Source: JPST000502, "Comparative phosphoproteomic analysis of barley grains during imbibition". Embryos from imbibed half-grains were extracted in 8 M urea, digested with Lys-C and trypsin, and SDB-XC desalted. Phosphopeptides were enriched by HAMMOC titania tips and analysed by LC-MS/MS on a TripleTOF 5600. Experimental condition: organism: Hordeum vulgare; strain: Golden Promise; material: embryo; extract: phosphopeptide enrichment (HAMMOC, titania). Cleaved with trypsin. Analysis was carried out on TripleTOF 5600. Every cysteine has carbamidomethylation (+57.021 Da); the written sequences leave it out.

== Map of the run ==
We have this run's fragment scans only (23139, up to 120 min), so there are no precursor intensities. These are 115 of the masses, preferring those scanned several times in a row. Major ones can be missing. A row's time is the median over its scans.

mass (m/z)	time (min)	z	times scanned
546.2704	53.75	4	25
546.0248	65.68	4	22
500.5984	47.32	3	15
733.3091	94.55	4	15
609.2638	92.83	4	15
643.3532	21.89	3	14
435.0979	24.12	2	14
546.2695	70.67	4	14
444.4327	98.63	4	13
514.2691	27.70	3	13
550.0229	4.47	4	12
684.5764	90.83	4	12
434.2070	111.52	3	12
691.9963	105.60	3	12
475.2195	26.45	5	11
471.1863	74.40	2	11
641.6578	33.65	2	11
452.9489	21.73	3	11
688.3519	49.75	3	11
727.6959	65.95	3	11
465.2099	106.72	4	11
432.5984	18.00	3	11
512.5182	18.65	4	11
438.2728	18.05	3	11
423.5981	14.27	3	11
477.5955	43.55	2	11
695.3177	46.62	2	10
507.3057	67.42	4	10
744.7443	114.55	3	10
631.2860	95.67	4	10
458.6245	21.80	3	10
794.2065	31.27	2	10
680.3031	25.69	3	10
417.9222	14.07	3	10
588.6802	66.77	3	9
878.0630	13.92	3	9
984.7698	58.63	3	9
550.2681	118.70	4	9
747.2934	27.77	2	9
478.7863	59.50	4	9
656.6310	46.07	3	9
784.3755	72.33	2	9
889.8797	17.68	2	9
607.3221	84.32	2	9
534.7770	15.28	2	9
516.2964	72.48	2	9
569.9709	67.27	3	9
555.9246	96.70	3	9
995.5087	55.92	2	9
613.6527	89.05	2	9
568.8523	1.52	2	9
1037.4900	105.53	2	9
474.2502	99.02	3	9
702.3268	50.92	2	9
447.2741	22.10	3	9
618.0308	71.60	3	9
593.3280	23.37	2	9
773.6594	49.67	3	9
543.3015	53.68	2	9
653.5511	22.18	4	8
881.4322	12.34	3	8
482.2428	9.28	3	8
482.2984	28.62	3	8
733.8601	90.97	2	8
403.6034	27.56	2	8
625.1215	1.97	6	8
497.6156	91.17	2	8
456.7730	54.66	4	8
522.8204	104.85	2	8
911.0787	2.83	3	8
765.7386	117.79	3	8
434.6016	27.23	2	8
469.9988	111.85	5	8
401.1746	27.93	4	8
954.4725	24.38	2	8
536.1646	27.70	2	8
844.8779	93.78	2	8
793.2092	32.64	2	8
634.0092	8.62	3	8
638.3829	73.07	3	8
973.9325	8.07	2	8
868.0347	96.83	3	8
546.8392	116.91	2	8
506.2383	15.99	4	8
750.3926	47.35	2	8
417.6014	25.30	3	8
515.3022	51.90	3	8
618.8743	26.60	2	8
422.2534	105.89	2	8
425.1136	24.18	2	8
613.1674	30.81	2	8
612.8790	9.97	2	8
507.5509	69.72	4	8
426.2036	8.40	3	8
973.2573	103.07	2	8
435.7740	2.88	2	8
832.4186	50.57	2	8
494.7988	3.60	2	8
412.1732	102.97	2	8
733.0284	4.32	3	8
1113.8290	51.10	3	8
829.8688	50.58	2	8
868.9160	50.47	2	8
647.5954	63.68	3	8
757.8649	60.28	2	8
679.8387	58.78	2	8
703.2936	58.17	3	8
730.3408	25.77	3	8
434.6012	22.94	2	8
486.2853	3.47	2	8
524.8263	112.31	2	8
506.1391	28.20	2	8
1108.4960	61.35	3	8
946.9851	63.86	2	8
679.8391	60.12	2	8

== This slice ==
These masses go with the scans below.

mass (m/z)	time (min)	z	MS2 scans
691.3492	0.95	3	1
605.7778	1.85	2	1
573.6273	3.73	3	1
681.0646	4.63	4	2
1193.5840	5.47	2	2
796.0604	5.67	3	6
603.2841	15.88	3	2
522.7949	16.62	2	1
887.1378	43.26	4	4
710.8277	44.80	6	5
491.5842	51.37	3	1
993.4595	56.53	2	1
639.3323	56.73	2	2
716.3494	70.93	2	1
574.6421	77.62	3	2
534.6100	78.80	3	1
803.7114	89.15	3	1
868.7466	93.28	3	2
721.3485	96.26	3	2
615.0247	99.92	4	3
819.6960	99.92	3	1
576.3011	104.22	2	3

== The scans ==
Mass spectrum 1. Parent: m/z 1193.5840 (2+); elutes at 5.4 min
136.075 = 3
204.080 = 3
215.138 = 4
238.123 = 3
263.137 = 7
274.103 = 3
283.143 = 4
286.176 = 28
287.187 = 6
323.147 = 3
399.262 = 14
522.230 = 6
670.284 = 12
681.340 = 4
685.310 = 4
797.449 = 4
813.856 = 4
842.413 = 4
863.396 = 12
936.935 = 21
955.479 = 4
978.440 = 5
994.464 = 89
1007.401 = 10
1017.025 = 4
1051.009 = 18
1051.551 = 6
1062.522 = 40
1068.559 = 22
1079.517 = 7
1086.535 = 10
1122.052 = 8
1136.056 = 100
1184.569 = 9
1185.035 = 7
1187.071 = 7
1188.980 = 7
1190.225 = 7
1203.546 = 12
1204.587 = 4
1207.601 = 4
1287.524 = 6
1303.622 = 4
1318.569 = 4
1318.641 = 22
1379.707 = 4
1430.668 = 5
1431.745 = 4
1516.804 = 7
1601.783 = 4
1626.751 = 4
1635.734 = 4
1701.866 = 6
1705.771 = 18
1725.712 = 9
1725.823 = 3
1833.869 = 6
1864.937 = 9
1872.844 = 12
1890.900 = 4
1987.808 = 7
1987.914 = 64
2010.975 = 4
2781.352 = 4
Interpretation: TLALPGQCNLPTIHGGAYCVFP
Reliability: 99%
Ion assignments: b21++ at 1136.06 | y18++ at 994.46 | y18+ at 1987.91 | b20++ at 1062.52 | b3+ at 286.18 | b10+ at 1068.56 | y12+ at 1318.64 | y17-H2O++ at 936.94 | y19++ at 1051.01 | y15+ at 1705.77 | b4+ at 399.26 | y11-H2O+ at 1203.55 | y17-H2O+ at 1872.84 | y20++ at 1086.54 | b18+ at 1864.94 | p-H2O++ at 1184.57 | y2+ at 263.14 | b14+ at 1516.80 | y4+ at 522.23 | b17+ at 1701.87 | y16+ at 1833.87 | y17+ at 1890.90 | b2+ at 215.14 | internal PGQ at 283.14 | y5+ at 685.31 | b9+ at 955.48 | immonium Y at 136.08 | internal HGGA at 323.15

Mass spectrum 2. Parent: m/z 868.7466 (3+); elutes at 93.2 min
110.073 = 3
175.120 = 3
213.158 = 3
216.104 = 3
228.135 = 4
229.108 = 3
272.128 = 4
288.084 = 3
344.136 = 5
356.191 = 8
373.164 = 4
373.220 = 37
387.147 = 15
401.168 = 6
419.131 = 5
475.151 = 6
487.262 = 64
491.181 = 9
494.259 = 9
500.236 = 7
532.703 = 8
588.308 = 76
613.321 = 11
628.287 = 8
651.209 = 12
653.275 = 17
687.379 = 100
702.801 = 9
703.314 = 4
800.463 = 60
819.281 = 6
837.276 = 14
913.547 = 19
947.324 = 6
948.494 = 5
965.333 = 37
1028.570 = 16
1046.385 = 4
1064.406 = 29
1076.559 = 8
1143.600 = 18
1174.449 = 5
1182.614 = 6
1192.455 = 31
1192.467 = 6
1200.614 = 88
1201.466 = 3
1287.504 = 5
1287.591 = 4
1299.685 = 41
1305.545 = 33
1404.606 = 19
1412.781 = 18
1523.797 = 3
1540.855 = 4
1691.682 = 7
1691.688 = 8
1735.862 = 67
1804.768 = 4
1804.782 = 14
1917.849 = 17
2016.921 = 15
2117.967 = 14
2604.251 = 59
Interpretation: MTEECGEQVQIVGDDLLVTNPTR
Reliability: 99%
Ion assignments: y6+ at 687.38 | y11+ at 1200.61 | y5+ at 588.31 | y4+ at 487.26 | y7+ at 800.46 | y12+ at 1299.69 | y3+ at 373.22 | b8+ at 965.33 | b11+ at 1305.55 | b10+ at 1192.46 | b9+ at 1064.41 | y8+ at 913.55 | b12+ at 1404.61 | y13+ at 1412.78 | y10+ at 1143.60 | b17+ at 1917.85 | y9+ at 1028.57 | b18+ at 2016.92 | b7+ at 837.28 | b19+ at 2117.97 | b5+ at 651.21 | b4+ at 491.18 | b15+ at 1691.69 | y3-NH3+ at 356.19 | b8-H2O+ at 947.32 | y11-H2O+ at 1182.61 | internal GDDL at 401.17 | b10-H2O+ at 1174.45 | b16+ at 1804.77 | internal QV at 228.14 | b9-H2O+ at 1046.39 | y14+ at 1540.86 | internal GDD at 288.08 | y1+ at 175.12 | y14-NH3+ at 1523.80 | internal IV at 213.16

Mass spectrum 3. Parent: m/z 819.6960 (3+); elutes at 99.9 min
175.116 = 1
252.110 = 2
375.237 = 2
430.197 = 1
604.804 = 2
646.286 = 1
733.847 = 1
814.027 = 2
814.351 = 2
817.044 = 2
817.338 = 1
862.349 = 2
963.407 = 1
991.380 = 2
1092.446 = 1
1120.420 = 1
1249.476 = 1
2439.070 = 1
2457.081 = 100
Interpretation: RGSESESEEEEEQQRYETVR
Reliability: 90%
Ion assignments: b9+ at 991.38 | p-NH3+++ at 814.03 | y3+ at 375.24 | y9++ at 604.80 | b8+ at 862.35 | b11+ at 1249.48 | b10+ at 1120.42 | y1+ at 175.12 | b4+ at 430.20 | b6+ at 646.29 | b18++ at 1092.45 | y11++ at 733.85

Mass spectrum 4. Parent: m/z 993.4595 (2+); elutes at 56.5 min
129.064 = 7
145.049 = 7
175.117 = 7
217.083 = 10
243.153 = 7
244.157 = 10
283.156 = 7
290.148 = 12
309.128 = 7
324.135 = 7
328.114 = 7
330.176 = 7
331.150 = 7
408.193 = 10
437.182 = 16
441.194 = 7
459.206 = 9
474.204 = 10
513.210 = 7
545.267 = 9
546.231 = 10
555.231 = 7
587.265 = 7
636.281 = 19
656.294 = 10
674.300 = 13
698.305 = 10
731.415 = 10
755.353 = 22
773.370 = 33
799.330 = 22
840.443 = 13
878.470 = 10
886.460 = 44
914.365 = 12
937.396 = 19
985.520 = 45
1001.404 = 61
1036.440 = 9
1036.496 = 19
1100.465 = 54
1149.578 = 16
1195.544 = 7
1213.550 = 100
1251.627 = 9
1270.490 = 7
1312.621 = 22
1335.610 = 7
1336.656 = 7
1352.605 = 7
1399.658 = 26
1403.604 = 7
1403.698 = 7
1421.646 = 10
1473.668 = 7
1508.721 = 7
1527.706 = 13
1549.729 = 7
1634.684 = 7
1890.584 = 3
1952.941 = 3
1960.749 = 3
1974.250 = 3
Interpretation: TDIEQSVIVSDYAQM[Oxidation]DR
Reliability: 99%
Ion assignments: y10+ at 1213.55 | y8+ at 1001.40 | y9+ at 1100.47 | b9+ at 985.52 | b8+ at 886.46 | b7+ at 773.37 | y12+ at 1399.66 | y6+ at 799.33 | y11+ at 1312.62 | b7-H2O+ at 755.35 | y8-CH4SO+ at 937.40 | y5+ at 636.28 | y3+ at 437.18 | b6+ at 674.30 | y13+ at 1527.71 | y7+ at 914.37 | y2+ at 290.15 | b2+ at 217.08 | b6-H2O+ at 656.29 | b4+ at 459.21 | b4-H2O+ at 441.19 | y1+ at 175.12 | b5+ at 587.27 | y10-H2O+ at 1195.54 | b14+ at 1549.73

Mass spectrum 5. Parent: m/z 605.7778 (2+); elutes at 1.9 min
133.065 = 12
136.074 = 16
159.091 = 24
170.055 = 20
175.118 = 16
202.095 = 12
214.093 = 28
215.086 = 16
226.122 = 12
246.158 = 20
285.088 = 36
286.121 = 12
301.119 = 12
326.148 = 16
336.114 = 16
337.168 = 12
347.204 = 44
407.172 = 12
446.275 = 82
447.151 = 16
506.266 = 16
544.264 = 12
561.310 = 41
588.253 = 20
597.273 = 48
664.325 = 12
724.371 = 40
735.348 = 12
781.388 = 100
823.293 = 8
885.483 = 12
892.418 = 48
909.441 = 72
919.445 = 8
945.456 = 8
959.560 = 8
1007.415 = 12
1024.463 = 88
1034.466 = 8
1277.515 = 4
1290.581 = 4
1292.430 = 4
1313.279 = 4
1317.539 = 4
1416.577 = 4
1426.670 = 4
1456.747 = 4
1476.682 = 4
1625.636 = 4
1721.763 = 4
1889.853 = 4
Interpretation: WDQGYDVTAR
Reliability: 99%
Ion assignments: y7+ at 781.39 | y9+ at 1024.46 | y4+ at 446.28 | y8+ at 909.44 | p-NH3++ at 597.27 | y8-NH3+ at 892.42 | y3+ at 347.20 | y6+ at 724.37 | immonium W at 159.09 | y2+ at 246.16 | immonium Y at 136.07 | y1+ at 175.12 | y5-NH3+ at 544.26

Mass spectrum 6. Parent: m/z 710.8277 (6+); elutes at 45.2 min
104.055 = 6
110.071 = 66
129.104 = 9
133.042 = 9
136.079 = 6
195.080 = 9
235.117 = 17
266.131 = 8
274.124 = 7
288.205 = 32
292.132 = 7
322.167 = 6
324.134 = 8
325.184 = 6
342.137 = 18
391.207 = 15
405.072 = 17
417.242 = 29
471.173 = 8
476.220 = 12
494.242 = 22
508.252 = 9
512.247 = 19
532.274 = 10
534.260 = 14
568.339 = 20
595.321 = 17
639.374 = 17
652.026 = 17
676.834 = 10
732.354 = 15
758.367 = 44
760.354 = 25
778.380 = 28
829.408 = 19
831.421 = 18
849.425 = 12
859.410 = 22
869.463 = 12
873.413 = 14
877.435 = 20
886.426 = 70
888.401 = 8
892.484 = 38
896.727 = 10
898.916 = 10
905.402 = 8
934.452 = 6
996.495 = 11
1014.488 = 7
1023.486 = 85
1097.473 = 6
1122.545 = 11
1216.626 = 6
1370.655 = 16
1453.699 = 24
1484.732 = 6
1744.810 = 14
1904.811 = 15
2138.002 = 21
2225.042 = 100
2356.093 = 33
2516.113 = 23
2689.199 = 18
Interpretation: EGLHGFHVHALGDTTNGCMSTGPHFNPAGHVHGAPEDEIR via the M+1 peak
Reliability: 45%
Alternatives: EGLHGFHVHALGDTTN[Deamidated]GCMSTGPHFNPAGHVHGAPEDEIR - 40%; anything else - 15%
Ion assignments for the leading candidate: y21+ at 2225.04 | y9+ at 1023.49 | y8+ at 886.43 | immonium H at 110.07 | y6+ at 758.37 | y22+ at 2356.09 | y2+ at 288.21 | y3+ at 417.24 | b7-H2O+ at 760.35 | b14-H2O+ at 1453.70 | y23+ at 2516.11 | b8-H2O+ at 859.41 | b5+ at 494.24 | y20+ at 2138.00 | b8+ at 877.44 | y7+ at 829.41 | y9++ at 512.25 | internal PH at 235.12 | b13+ at 1370.66 | y16++ at 873.41 | b10-H2O++ at 534.26 | b5-H2O+ at 476.22 | b9-H2O+ at 996.50 | y10+ at 1122.55 | y4+ at 532.27 | b13-H2O++ at 676.83 | immonium C(cam) at 133.04 | internal PEDE at 471.17 | b9+ at 1014.49 | immonium M at 104.06 | y14+ at 1484.73

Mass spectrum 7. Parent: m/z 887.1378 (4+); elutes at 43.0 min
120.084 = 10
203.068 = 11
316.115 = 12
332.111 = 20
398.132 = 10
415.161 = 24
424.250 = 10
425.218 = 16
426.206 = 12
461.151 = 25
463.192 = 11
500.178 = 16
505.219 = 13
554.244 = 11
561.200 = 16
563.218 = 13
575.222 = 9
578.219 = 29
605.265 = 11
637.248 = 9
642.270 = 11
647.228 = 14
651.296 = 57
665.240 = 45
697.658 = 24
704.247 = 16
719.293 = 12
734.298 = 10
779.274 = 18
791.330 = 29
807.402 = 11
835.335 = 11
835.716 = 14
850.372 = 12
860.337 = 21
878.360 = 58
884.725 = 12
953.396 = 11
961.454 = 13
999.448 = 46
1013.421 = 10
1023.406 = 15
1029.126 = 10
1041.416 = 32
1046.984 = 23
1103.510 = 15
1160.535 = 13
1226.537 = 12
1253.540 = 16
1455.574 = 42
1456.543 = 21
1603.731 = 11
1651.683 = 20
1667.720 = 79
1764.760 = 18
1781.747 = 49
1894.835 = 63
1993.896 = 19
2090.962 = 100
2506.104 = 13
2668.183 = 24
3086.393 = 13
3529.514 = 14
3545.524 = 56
Interpretation: SDEEGFGGVYGQNDPVLNPGTEM[Oxidation]HPNHPEYDK
Reliability: 99%
Ion assignments: y18+ at 2090.96 | y14+ at 1667.72 | y16+ at 1894.84 | b9+ at 878.36 | y5+ at 651.30 | p+ at 3545.52 | y15+ at 1781.75 | y8+ at 999.45 | b6+ at 665.24 | b14+ at 1455.57 | b10+ at 1041.42 | b4+ at 461.15 | y23+ at 2668.18 | y18+++ at 697.66 | b9-H2O+ at 860.34 | b16+ at 1651.68 | b3+ at 332.11 | y17+ at 1993.90 | b17+ at 1764.76 | b8+ at 779.27 | b7-H2O+ at 704.25 | b10-H2O+ at 1023.41 | y19++ at 1103.51 | b6-H2O+ at 647.23 | y22+++ at 835.72 | y12+++ at 505.22 | y20++ at 1160.54 | internal EEG at 316.12 | b2+ at 203.07 | y10++ at 642.27 | internal YGQN at 463.19 | y4+ at 554.24 | immonium F at 120.08 | y28+++ at 1029.13 | a10+ at 1013.42 | a6+ at 637.25

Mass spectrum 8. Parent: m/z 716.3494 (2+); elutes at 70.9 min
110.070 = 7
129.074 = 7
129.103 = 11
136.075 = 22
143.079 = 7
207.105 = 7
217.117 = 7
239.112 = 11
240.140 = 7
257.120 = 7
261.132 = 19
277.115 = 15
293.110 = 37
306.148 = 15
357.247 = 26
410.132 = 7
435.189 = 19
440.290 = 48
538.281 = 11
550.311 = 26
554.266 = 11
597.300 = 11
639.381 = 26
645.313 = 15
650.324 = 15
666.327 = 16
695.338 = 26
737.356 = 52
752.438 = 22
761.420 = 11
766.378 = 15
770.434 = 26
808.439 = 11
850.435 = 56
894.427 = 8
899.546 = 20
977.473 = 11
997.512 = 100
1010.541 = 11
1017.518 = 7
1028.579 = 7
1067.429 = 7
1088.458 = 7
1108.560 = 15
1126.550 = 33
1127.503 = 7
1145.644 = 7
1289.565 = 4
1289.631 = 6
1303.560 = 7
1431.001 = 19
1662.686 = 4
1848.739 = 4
Interpretation: AAYEFLAQT[Phospho]PIK
Reliability: 99%
Ion assignments: y8+ at 997.51 | y7+ at 850.44 | y6+ at 737.36 | y4-H3PO4+ at 440.29 | y9+ at 1126.55 | y6-H3PO4+ at 639.38 | y3+ at 357.25 | b6+ at 695.34 | immonium Y at 136.08 | y8-H3PO4+ at 899.55 | b4+ at 435.19 | y5+ at 666.33 | y10++ at 645.31 | internal EF at 277.12 | b3+ at 306.15 | b7+ at 766.38 | y9-H2O+ at 1108.56 | y1-H2O+ at 129.10 | b9-H3PO4+ at 977.47 | b8+ at 894.43 | b2+ at 143.08 | y9-H3PO4+ at 1028.58 | y10+ at 1289.63

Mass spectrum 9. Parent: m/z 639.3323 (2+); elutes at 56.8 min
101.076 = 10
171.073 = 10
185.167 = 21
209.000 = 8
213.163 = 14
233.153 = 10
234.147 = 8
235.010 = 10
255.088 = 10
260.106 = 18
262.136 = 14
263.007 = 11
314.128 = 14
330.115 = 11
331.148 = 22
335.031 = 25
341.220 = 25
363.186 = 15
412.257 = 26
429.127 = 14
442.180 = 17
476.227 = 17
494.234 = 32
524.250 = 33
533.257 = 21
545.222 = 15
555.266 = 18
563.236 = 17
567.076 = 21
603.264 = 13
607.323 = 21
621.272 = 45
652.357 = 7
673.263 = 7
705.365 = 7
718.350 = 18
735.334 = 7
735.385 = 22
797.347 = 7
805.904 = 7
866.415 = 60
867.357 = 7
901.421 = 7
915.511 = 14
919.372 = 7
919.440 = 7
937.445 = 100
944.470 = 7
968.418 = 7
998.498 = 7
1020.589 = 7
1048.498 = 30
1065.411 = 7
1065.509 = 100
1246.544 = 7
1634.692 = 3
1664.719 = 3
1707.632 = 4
Interpretation: VLQAMQLMTDK
Reliability: 99%
Ion assignments: y9+ at 1065.51 | y8+ at 937.45 | y7+ at 866.42 | y9-H2O++ at 524.25 | y4+ at 494.23 | y9-NH3+ at 1048.50 | b4+ at 412.26 | b3+ at 341.22 | a2+ at 185.17 | y9++ at 533.26 | y5+ at 607.32 | internal MQ at 260.11 | y6-NH3+ at 718.35 | y3+ at 363.19 | b2+ at 213.16 | y2+ at 262.14 | y8-H2O+ at 919.44 | b9-H2O+ at 998.50

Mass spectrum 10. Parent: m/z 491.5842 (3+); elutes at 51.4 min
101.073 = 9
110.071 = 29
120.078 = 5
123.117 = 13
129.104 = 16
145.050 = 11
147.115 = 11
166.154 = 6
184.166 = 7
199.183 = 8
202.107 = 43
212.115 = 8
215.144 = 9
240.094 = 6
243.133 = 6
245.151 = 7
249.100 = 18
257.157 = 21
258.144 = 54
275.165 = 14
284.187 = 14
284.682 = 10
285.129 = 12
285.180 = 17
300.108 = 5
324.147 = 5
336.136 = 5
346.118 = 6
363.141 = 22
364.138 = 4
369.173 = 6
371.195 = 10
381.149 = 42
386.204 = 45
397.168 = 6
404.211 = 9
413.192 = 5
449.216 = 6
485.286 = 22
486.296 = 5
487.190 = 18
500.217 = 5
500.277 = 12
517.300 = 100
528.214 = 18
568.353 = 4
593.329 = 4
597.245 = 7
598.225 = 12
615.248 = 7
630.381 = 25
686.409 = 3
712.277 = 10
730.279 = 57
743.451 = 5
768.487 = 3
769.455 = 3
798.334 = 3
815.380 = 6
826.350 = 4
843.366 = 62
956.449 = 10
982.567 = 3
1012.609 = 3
Interpretation: DQHFSDLILEQK
Reliability: 99%
Ion assignments: y4+ at 517.30 | b7+ at 843.37 | b6+ at 730.28 | y2-NH3+ at 258.14 | y3-H2O+ at 386.20 | b3+ at 381.15 | immonium H at 110.07 | y5+ at 630.38 | b3-H2O+ at 363.14 | internal HFSD at 487.19 | b4+ at 528.21 | y1-H2O+ at 129.10 | y4-NH3+ at 500.28 | b5-NH3+ at 598.23 | y1+ at 147.12 | internal LEQ at 371.20 | b8+ at 956.45 | b6-H2O+ at 712.28 | y3+ at 404.21 | b5-H2O+ at 597.25 | b5+ at 615.25 | internal LE at 243.13 | immonium F at 120.08 | internal QHF at 413.19 | y6+ at 743.45 | b7-NH3+ at 826.35

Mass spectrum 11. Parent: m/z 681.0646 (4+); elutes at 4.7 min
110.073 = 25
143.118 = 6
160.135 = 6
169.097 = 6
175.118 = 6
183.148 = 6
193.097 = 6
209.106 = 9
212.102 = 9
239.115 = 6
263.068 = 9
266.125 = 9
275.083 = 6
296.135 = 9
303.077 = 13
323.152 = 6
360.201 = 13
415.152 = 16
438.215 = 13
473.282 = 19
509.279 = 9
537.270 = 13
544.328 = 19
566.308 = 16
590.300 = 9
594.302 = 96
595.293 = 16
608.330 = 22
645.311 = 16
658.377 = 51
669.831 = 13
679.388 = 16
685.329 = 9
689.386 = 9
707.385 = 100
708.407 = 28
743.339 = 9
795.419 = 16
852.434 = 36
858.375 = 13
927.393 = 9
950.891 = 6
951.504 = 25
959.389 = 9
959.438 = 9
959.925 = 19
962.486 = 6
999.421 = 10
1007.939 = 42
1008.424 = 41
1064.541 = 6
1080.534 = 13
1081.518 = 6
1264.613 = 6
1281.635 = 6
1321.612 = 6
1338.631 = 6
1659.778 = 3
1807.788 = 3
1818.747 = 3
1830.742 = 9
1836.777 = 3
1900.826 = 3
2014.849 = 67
Interpretation: AHGTAVGLPSDDDM[Oxidation]GNSEVGHNALGAGR
Reliability: 99%
Ion assignments: b8+ at 707.39 | b7+ at 594.30 | y20+ at 2014.85 | y20++ at 1007.94 | y9+ at 852.43 | immonium H at 110.07 | y10+ at 951.50 | y6+ at 544.33 | y5+ at 473.28 | a7+ at 566.31 | a8+ at 679.39 | y8+ at 795.42 | b6+ at 537.27 | b5+ at 438.22 | y4+ at 360.20 | y14++ at 669.83 | y17++ at 858.38 | y11+ at 1080.53 | y20-NH3++ at 999.42 | y19++ at 959.39 | b2+ at 209.11 | internal DM[Oxidation] at 263.07 | b3+ at 266.13 | internal HGT at 296.14 | a6+ at 509.28 | b8-H2O+ at 689.39 | y15++ at 743.34 | y18+ at 1830.74 | y19-NH3++ at 950.89 | y1+ at 175.12 | y13-NH3+ at 1264.61 | y13+ at 1281.64 | y14-NH3+ at 1321.61 | y14+ at 1338.63

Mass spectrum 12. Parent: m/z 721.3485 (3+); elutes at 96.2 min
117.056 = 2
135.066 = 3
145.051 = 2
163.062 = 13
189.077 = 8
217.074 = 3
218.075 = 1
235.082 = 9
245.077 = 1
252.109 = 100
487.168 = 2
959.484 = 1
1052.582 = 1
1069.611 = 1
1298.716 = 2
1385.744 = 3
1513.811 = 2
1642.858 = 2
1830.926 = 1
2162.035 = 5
Interpretation: DESSTEQSSAAPTGSVRPLSR
Reliability: 90%
Ion assignments: p+ at 2162.04 | y14+ at 1385.74 | y15+ at 1513.81 | y13+ at 1298.72 | y16+ at 1642.86 | y19++ at 959.48 | b2+ at 245.08 | y10+ at 1069.61 | y10-NH3+ at 1052.58 | y18+ at 1830.93

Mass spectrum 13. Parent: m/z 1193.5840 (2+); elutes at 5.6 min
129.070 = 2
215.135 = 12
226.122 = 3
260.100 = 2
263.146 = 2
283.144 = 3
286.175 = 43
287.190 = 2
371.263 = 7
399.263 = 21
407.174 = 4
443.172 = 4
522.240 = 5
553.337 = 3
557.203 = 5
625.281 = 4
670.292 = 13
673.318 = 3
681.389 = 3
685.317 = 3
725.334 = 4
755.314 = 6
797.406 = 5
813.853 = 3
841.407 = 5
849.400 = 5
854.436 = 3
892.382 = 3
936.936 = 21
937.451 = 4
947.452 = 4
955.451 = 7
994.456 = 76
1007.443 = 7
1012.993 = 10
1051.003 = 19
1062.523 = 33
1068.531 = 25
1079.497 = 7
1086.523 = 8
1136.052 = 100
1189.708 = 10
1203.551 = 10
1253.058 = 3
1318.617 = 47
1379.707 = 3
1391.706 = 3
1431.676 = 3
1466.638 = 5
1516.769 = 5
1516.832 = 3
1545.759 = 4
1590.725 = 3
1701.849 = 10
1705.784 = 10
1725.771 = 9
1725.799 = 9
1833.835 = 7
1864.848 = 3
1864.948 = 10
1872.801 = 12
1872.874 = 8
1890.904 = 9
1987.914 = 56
The same precursor as scan 1 and at about the same time. Shared peaks include scan 1's y4+, y12+, y15+, y16+, y18+, y18++, y19++ and y20++.
Interpretation: TLALPGQCNLPTIHGGAYCVFP
Reliability: 99%
Ion assignments: b21++ at 1136.05 | y18++ at 994.46 | y18+ at 1987.91 | y12+ at 1318.62 | b3+ at 286.18 | b20++ at 1062.52 | b10+ at 1068.53 | y17-H2O++ at 936.94 | b4+ at 399.26 | y19++ at 1051.00 | internal PGQCNL at 670.29 | b2+ at 215.14 | b17+ at 1701.85 | b19++ at 1012.99 | y11-H2O+ at 1203.55 | y15+ at 1705.78 | b18+ at 1864.95 | y17-H2O+ at 1872.87 | y20++ at 1086.52 | a4+ at 371.26 | b9+ at 955.45 | y9+ at 1007.44 | y16+ at 1833.84 | b14+ at 1516.77 | b8+ at 841.41 | y4+ at 522.24 | internal CVF at 407.17 | internal PGQC at 443.17 | b9-H2O+ at 937.45 | y14+ at 1545.76 | b7+ at 681.39 | b6+ at 553.34

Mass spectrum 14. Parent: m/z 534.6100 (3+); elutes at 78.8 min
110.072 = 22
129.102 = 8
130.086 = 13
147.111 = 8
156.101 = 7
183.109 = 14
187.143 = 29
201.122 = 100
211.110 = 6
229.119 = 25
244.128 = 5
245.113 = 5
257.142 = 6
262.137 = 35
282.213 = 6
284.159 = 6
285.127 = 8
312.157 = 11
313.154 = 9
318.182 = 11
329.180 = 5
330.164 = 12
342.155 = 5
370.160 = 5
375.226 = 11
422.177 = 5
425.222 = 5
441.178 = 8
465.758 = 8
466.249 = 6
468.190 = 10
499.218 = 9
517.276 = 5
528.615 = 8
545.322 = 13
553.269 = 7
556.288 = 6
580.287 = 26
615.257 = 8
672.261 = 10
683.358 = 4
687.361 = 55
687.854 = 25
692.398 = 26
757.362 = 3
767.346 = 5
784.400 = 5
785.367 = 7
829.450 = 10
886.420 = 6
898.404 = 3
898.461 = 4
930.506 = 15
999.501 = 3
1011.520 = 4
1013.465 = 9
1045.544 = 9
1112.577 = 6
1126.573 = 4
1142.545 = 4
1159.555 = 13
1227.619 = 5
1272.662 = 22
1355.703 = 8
Interpretation: DLTLNDTHFGLIDK
Reliability: 99%
Ion assignments: a2+ at 201.12 | y12++ at 687.36 | y2+ at 262.14 | y10++ at 580.29 | y6+ at 692.40 | b2+ at 229.12 | y11+ at 1272.66 | immonium H at 110.07 | y8+ at 930.51 | y10+ at 1159.56 | y5+ at 545.32 | y1-NH3+ at 130.09 | b3+ at 330.16 | y3+ at 375.23 | b3-H2O+ at 312.16 | internal FGL at 318.18 | y7+ at 829.45 | y9+ at 1045.54 | y1-H2O+ at 129.10 | p-H2O+++ at 528.62 | y1+ at 147.11 | y8++ at 465.76 | y12-H2O+ at 1355.70 | b2-H2O+ at 211.11 | y2-H2O+ at 244.13 | y2-NH3+ at 245.11 | internal TLN at 329.18 | internal HFG at 342.16 | b11+ at 1227.62 | y10-NH3+ at 1142.55

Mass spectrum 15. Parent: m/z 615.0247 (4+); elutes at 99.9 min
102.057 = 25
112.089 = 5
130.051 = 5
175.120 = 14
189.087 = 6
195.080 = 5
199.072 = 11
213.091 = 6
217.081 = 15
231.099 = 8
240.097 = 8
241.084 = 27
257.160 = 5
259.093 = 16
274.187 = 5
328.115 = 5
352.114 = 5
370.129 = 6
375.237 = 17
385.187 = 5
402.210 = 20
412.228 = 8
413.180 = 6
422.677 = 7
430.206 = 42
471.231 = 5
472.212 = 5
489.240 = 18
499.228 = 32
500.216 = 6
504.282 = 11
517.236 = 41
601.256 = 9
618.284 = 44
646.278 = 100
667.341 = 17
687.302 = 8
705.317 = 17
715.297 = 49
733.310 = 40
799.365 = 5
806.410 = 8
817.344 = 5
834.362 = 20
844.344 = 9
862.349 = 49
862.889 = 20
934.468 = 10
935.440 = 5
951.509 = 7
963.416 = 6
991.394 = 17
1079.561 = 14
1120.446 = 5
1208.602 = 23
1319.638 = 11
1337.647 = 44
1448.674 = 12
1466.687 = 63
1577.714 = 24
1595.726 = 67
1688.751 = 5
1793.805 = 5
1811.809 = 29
Same neutral mass as scan 3, at another charge and at about the same time. The peaks in common include scan 3's b4+, b6+, b8+, b9+, y1+ and y3+.
Interpretation: RGSESESEEEEEQQRYETVR
Reliability: 99%
Ion assignments: b6+ at 646.28 | y12+ at 1595.73 | y11+ at 1466.69 | b7-H2O+ at 715.30 | b8+ at 862.35 | a6+ at 618.28 | y10+ at 1337.65 | b4+ at 430.21 | b5+ at 517.24 | b7+ at 733.31 | b5-H2O+ at 499.23 | y14+ at 1811.81 | internal EE-H2O at 241.08 | y12-H2O+ at 1577.71 | y9+ at 1208.60 | a8+ at 834.36 | y13++ at 862.89 | a4+ at 402.21 | a5+ at 489.24 | y5+ at 667.34 | a7+ at 705.32 | b9+ at 991.39 | y3+ at 375.24 | internal EE at 259.09 | internal SE at 217.08 | y1+ at 175.12 | y8+ at 1079.56 | y11-H2O+ at 1448.67 | internal SE-H2O at 199.07 | y4+ at 504.28 | y10-H2O+ at 1319.64 | y7-NH3+ at 934.47 | b8-H2O+ at 844.34 | y6++ at 412.23 | y6-NH3+ at 806.41 | internal ET at 231.10 | y7+ at 951.51 | b8-H2O++ at 422.68 | b4-NH3+ at 413.18 | internal SE-CO at 189.09 | b5-NH3+ at 500.22 | y14-H2O+ at 1793.81 | y2+ at 274.19 | y2-NH3+ at 257.16 | b10+ at 1120.45

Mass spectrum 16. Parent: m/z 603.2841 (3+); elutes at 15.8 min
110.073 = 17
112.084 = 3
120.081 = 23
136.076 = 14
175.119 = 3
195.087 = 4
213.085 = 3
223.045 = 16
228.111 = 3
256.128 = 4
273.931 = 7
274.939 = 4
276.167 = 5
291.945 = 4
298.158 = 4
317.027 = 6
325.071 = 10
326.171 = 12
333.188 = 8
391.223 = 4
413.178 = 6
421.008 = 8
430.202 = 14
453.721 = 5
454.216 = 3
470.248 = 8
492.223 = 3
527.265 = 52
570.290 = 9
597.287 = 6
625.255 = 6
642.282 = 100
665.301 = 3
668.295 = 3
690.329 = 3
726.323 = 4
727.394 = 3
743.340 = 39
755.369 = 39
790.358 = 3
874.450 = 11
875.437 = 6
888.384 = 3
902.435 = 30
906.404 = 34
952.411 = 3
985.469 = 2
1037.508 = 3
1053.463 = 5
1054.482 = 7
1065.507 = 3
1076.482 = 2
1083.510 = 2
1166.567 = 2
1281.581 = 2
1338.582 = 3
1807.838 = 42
Interpretation: GTRDPDIFYTDGHGTR
Reliability: 99%
Ion assignments: b6+ at 642.28 | b5+ at 527.27 | p+ at 1807.84 | y7+ at 743.34 | b7+ at 755.37 | y8+ at 906.40 | b8+ at 902.44 | immonium F at 120.08 | immonium H at 110.07 | b4+ at 430.20 | immonium Y at 136.08 | internal PDI at 326.17 | y4+ at 470.25 | y3+ at 333.19 | p-H2O+++ at 597.29 | b4-NH3+ at 413.18 | b6-NH3+ at 625.26 | y2+ at 276.17 | y9+ at 1053.46 | y7-NH3+ at 726.32 | internal GH at 195.09 | y1+ at 175.12 | b9+ at 1065.51 | internal DP at 213.09 | b12+ at 1338.58 | y8-H2O+ at 888.38 | a9+ at 1037.51 | b10+ at 1166.57 | b11+ at 1281.58

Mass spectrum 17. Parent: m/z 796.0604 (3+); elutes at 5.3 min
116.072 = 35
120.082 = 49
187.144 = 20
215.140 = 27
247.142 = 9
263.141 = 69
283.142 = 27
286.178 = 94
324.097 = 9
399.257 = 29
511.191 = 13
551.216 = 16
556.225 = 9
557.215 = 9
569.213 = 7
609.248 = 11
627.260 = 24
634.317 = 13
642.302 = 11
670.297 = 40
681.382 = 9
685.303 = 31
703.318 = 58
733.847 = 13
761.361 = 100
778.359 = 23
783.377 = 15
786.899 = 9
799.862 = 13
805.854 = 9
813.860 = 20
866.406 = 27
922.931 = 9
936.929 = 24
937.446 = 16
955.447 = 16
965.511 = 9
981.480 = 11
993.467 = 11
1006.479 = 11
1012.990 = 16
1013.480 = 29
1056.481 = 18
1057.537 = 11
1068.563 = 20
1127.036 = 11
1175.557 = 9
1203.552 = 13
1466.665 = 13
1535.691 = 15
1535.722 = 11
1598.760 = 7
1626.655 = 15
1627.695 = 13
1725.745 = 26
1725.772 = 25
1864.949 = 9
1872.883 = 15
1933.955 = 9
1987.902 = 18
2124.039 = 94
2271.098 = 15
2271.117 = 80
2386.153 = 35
The same neutral mass as scan 1, in a different charge state and at about the same time. Recurring here: scan 1's b2+, b3+, b4+, b10+, b18+, y2+, y5+ and y18+.
Interpretation: TLALPGQCNLPTIHGGAYCVFP
Reliability: 90%
Ion assignments: b20+ at 2124.04 | b3+ at 286.18 | y2+ at 263.14 | immonium F at 120.08 | internal PGQCNL at 670.30 | y1+ at 116.07 | y5+ at 685.30 | b4+ at 399.26 | internal PGQ at 283.14 | b2+ at 215.14 | y17-H2O++ at 936.93 | b10+ at 1068.56 | a2+ at 187.14 | y18+ at 1987.90 | b9-H2O+ at 937.45 | b19++ at 1012.99 | y17-H2O+ at 1872.88 | b21+ at 2271.10 | y11-H2O+ at 1203.55 | b21-H2O++ at 1127.04 | internal PGQCN at 557.22 | b7+ at 681.38 | b18+ at 1864.95 | internal VF at 247.14

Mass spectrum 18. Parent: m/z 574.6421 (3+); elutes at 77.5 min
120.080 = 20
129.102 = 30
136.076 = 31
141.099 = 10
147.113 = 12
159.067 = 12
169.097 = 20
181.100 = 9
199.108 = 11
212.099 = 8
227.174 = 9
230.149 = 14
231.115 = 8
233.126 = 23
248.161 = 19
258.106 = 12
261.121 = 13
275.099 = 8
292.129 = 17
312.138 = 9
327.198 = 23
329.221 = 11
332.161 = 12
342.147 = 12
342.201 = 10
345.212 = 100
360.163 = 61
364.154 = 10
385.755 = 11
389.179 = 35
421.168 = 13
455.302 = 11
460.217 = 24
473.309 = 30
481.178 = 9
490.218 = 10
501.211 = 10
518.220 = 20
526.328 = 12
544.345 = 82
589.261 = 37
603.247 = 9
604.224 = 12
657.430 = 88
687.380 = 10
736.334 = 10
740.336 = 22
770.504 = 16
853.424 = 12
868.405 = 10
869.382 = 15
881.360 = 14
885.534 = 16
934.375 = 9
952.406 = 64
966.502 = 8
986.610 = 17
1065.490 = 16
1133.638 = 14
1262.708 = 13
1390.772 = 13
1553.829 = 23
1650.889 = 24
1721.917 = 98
Interpretation: APYQEFTDILAKPTK
Reliability: 99%
Ion assignments: y3+ at 345.21 | p+ at 1721.92 | y6+ at 657.43 | y5+ at 544.35 | b8+ at 952.41 | b5+ at 589.26 | immonium Y at 136.08 | y1-H2O+ at 129.10 | y4+ at 473.31 | b4+ at 460.22 | y14+ at 1650.89 | internal PY-CO at 233.13 | y13+ at 1553.83 | y3-H2O+ at 327.20 | immonium F at 120.08 | b2+ at 169.10 | y2+ at 248.16 | internal YQ at 292.13 | y8+ at 885.53 | b9+ at 1065.49 | y7+ at 770.50 | y2-H2O+ at 230.15 | y10+ at 1133.64 | y12+ at 1390.77 | internal PY at 261.12 | y11+ at 1262.71 | y1+ at 147.11 | b3+ at 332.16 | y5-H2O+ at 526.33 | internal PT at 199.11 | y6++ at 329.22 | y7++ at 385.76 | y4-H2O+ at 455.30 | y12-NH3++ at 687.38 | internal DIL at 342.20 | b6+ at 736.33 | internal IL at 227.17

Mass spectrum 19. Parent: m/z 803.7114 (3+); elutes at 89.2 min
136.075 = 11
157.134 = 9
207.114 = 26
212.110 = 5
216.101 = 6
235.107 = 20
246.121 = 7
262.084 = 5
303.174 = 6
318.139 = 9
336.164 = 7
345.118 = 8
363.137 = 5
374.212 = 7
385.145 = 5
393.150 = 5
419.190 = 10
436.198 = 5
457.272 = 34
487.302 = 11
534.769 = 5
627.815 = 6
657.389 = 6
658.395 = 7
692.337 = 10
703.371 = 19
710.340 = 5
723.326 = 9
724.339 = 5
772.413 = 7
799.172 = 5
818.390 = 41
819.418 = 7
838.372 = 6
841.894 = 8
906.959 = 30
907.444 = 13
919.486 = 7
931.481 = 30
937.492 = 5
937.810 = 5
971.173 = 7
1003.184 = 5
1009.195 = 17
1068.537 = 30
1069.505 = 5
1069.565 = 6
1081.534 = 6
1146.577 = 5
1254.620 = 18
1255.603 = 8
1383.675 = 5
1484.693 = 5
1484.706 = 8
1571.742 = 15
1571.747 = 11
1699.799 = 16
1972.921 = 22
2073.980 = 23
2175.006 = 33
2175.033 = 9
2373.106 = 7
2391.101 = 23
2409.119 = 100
Interpretation: AYTTCLQSTEWHIDSELAAGR
Reliability: 99%
Ion assignments: p+ at 2409.12 | y8+ at 818.39 | y19+ at 2175.01 | y9+ at 931.48 | y16++ at 906.96 | y10+ at 1068.54 | a2+ at 207.11 | y18+ at 2073.98 | y17+ at 1972.92 | b2+ at 235.11 | y7+ at 703.37 | y11+ at 1254.62 | y15+ at 1699.80 | y14+ at 1571.75 | y5+ at 487.30 | immonium Y at 136.08 | b4-H2O+ at 419.19 | y12++ at 692.34 | b3-H2O+ at 318.14 | y15-NH3++ at 841.89 | y13+ at 1484.71 | y4+ at 374.21 | y11++ at 627.82 | b7+ at 838.37 | y3+ at 303.17 | y12+ at 1383.68 | internal TC at 262.08 | y10++ at 534.77

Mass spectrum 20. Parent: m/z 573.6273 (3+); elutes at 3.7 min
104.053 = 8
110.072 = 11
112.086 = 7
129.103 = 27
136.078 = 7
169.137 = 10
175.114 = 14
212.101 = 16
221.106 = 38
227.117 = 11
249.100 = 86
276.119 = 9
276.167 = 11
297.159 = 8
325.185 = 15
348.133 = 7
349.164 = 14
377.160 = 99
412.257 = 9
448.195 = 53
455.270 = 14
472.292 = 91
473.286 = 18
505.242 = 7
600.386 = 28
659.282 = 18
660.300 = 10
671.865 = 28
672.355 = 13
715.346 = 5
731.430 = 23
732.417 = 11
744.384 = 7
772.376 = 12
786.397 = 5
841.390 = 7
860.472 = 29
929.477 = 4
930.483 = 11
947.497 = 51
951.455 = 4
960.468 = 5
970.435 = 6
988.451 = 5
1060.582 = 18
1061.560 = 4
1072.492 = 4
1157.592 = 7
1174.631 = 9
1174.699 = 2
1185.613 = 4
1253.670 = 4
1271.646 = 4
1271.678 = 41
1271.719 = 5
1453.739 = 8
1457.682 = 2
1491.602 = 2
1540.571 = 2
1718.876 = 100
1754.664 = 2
Interpretation: [Gln->pyro-Glu]-QHQAPNISEMKPVTR
Reliability: 99%
Ion assignments: p+ at 1718.88 | b3+ at 377.16 | y4+ at 472.29 | b2+ at 249.10 | b4+ at 448.20 | y8+ at 947.50 | y11+ at 1271.68 | a2+ at 221.11 | y7+ at 860.47 | y12++ at 671.87 | y5+ at 600.39 | y6+ at 731.43 | y9+ at 1060.58 | b6+ at 659.28 | internal PNI at 325.19 | a3+ at 349.16 | y4-NH3+ at 455.27 | b7+ at 772.38 | immonium H at 110.07 | y8-NH3+ at 930.48 | y2+ at 276.17 | y10+ at 1174.63 | y13-NH3+ at 1453.74 | immonium M at 104.05 | internal QAP at 297.16 | b8-H2O+ at 841.39 | y10-NH3+ at 1157.59 | a7+ at 744.38 | immonium R-NH3 at 112.09 | b9-H2O+ at 970.44 | b9+ at 988.45 | y8-H2O+ at 929.48 | y11-H2O+ at 1253.67

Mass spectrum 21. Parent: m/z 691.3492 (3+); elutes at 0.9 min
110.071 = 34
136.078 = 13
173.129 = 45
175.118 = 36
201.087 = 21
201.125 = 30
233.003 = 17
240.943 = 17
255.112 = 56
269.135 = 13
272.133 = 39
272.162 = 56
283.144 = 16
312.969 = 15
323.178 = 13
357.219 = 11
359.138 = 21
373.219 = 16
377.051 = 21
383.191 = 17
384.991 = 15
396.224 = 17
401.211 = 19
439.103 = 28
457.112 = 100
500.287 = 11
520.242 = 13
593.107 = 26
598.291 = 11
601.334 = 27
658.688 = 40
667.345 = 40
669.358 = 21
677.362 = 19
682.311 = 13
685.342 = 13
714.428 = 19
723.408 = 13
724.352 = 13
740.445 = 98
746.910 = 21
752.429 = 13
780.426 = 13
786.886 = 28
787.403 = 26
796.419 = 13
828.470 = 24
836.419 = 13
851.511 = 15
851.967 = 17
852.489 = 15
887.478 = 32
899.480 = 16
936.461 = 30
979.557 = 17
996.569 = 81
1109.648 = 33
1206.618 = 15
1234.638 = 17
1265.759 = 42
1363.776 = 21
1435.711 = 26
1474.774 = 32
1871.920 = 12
Interpretation: SLAEVHSTSPRS[Phospho]PGQLAVR
Reliability: 65%
Alternatives: SLAEVHSTS[Phospho]PRSPGQLAVR - 10%; SLAEVHS[Phospho]TSPRSPGQLAVR - 5%; SLAEVHST[Phospho]SPRSPGQLAVR - 5%
Ion assignments for the leading candidate: y7+ at 740.45 | b3+ at 272.16 | a2+ at 173.13 | p-H3PO4+++ at 658.69 | y1+ at 175.12 | immonium H at 110.07 | y17-H3PO4++ at 887.48 | y14-H3PO4+ at 1474.77 | b2+ at 201.13 | y17++ at 936.46 | y14++ at 786.89 | y13+ at 1435.71 | y13-H3PO4++ at 669.36 | b4+ at 401.21 | b4-H2O+ at 383.19 | internal PGQL at 396.22 | y16-H3PO4++ at 851.97 | b12-H3PO4+ at 1234.64 | internal PGQ at 283.14 | b7+ at 724.35 | p-H2O+++ at 685.34 | y7-NH3+ at 723.41 | y15++ at 836.42 | y17+ at 1871.92
Looks chimeric with: DRLPANLVQAQR (2+), giving y6+ at 714.43 | y7+ at 828.47 | y9+ at 996.57 | y10+ at 1109.65

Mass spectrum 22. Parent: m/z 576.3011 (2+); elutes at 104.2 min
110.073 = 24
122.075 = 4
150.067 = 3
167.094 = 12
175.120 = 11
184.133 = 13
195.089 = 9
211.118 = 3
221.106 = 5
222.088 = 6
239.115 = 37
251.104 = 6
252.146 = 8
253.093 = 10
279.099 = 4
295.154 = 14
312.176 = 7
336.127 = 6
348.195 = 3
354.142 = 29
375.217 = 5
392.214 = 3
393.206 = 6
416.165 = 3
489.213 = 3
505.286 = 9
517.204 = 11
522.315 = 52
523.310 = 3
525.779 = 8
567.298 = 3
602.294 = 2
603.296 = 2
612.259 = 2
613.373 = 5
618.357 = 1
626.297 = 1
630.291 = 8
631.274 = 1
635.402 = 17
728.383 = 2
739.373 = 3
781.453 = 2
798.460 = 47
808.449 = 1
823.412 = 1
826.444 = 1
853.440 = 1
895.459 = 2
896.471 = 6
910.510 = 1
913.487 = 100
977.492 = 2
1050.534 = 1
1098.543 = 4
Interpretation: THDYLPIHR
Reliability: 99%
Ion assignments: y7+ at 913.49 | y4+ at 522.32 | y6+ at 798.46 | b2+ at 239.12 | b3+ at 354.14 | immonium H at 110.07 | y5+ at 635.40 | y2-NH3+ at 295.15 | b4+ at 517.20 | y1+ at 175.12 | internal HD at 253.09 | y4-NH3+ at 505.29 | b5+ at 630.29 | y8++ at 525.78 | y2+ at 312.18 | internal DY-CO at 251.10 | b3-H2O+ at 336.13 | y7-NH3+ at 896.47 | b2-H2O+ at 221.11 | internal DY at 279.10 | a2+ at 211.12 | a4+ at 489.21 | p-H2O++ at 567.30 | a5+ at 602.29 | b8+ at 977.49 | y8+ at 1050.53

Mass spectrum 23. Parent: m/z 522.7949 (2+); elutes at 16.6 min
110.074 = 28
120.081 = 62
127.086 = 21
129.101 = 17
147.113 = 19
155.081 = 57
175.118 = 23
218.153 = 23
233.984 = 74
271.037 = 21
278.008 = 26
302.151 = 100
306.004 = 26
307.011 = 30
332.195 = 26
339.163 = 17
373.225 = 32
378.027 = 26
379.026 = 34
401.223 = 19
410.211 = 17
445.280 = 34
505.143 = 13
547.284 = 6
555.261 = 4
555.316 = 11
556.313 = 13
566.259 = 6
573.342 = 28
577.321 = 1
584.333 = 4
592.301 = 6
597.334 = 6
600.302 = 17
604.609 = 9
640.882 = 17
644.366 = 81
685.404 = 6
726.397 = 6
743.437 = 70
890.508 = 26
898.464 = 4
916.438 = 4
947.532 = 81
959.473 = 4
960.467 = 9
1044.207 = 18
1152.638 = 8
Interpretation: PGFVAQLNAK
Reliability: 99%
Ion assignments: b3+ at 302.15 | y6+ at 644.37 | y9+ at 947.53 | y7+ at 743.44 | immonium F at 120.08 | b2+ at 155.08 | y4+ at 445.28 | a4+ at 373.23 | y5+ at 573.34 | y3+ at 332.20 | y8+ at 890.51 | y2+ at 218.15 | a2+ at 127.09 | b4+ at 401.22 | y1+ at 147.11 | y1-H2O+ at 129.10 | b6+ at 600.30 | y5-NH3+ at 556.31 | b9+ at 898.46

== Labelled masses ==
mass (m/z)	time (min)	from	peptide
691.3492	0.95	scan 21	SLAEVHSTSPRS[Phospho]PGQLAVR (site uncertain)
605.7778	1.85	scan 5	WDQGYDVTAR
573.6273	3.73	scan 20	[Gln->pyro-Glu]-QHQAPNISEMKPVTR
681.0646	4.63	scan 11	AHGTAVGLPSDDDM[Oxidation]GNSEVGHNALGAGR
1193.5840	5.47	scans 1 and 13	TLALPGQCNLPTIHGGAYCVFP
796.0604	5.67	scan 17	TLALPGQCNLPTIHGGAYCVFP
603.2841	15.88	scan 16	GTRDPDIFYTDGHGTR
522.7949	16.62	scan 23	PGFVAQLNAK
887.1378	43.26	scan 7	SDEEGFGGVYGQNDPVLNPGTEM[Oxidation]HPNHPEYDK
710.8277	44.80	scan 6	EGLHGFHVHALGDTTNGCMSTGPHFNPAGHVHGAPEDEIR via the M+1 peak (uncertain)
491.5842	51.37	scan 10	DQHFSDLILEQK
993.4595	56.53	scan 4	TDIEQSVIVSDYAQM[Oxidation]DR
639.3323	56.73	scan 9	VLQAMQLMTDK
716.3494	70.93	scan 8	AAYEFLAQT[Phospho]PIK
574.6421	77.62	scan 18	APYQEFTDILAKPTK
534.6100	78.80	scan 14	DLTLNDTHFGLIDK
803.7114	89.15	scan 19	AYTTCLQSTEWHIDSELAAGR
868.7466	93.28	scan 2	MTEECGEQVQIVGDDLLVTNPTR
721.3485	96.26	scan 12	DESSTEQSSAAPTGSVRPLSR
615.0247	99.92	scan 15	RGSESESEEEEEQQRYETVR
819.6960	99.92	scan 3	RGSESESEEEEEQQRYETVR
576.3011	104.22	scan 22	THDYLPIHR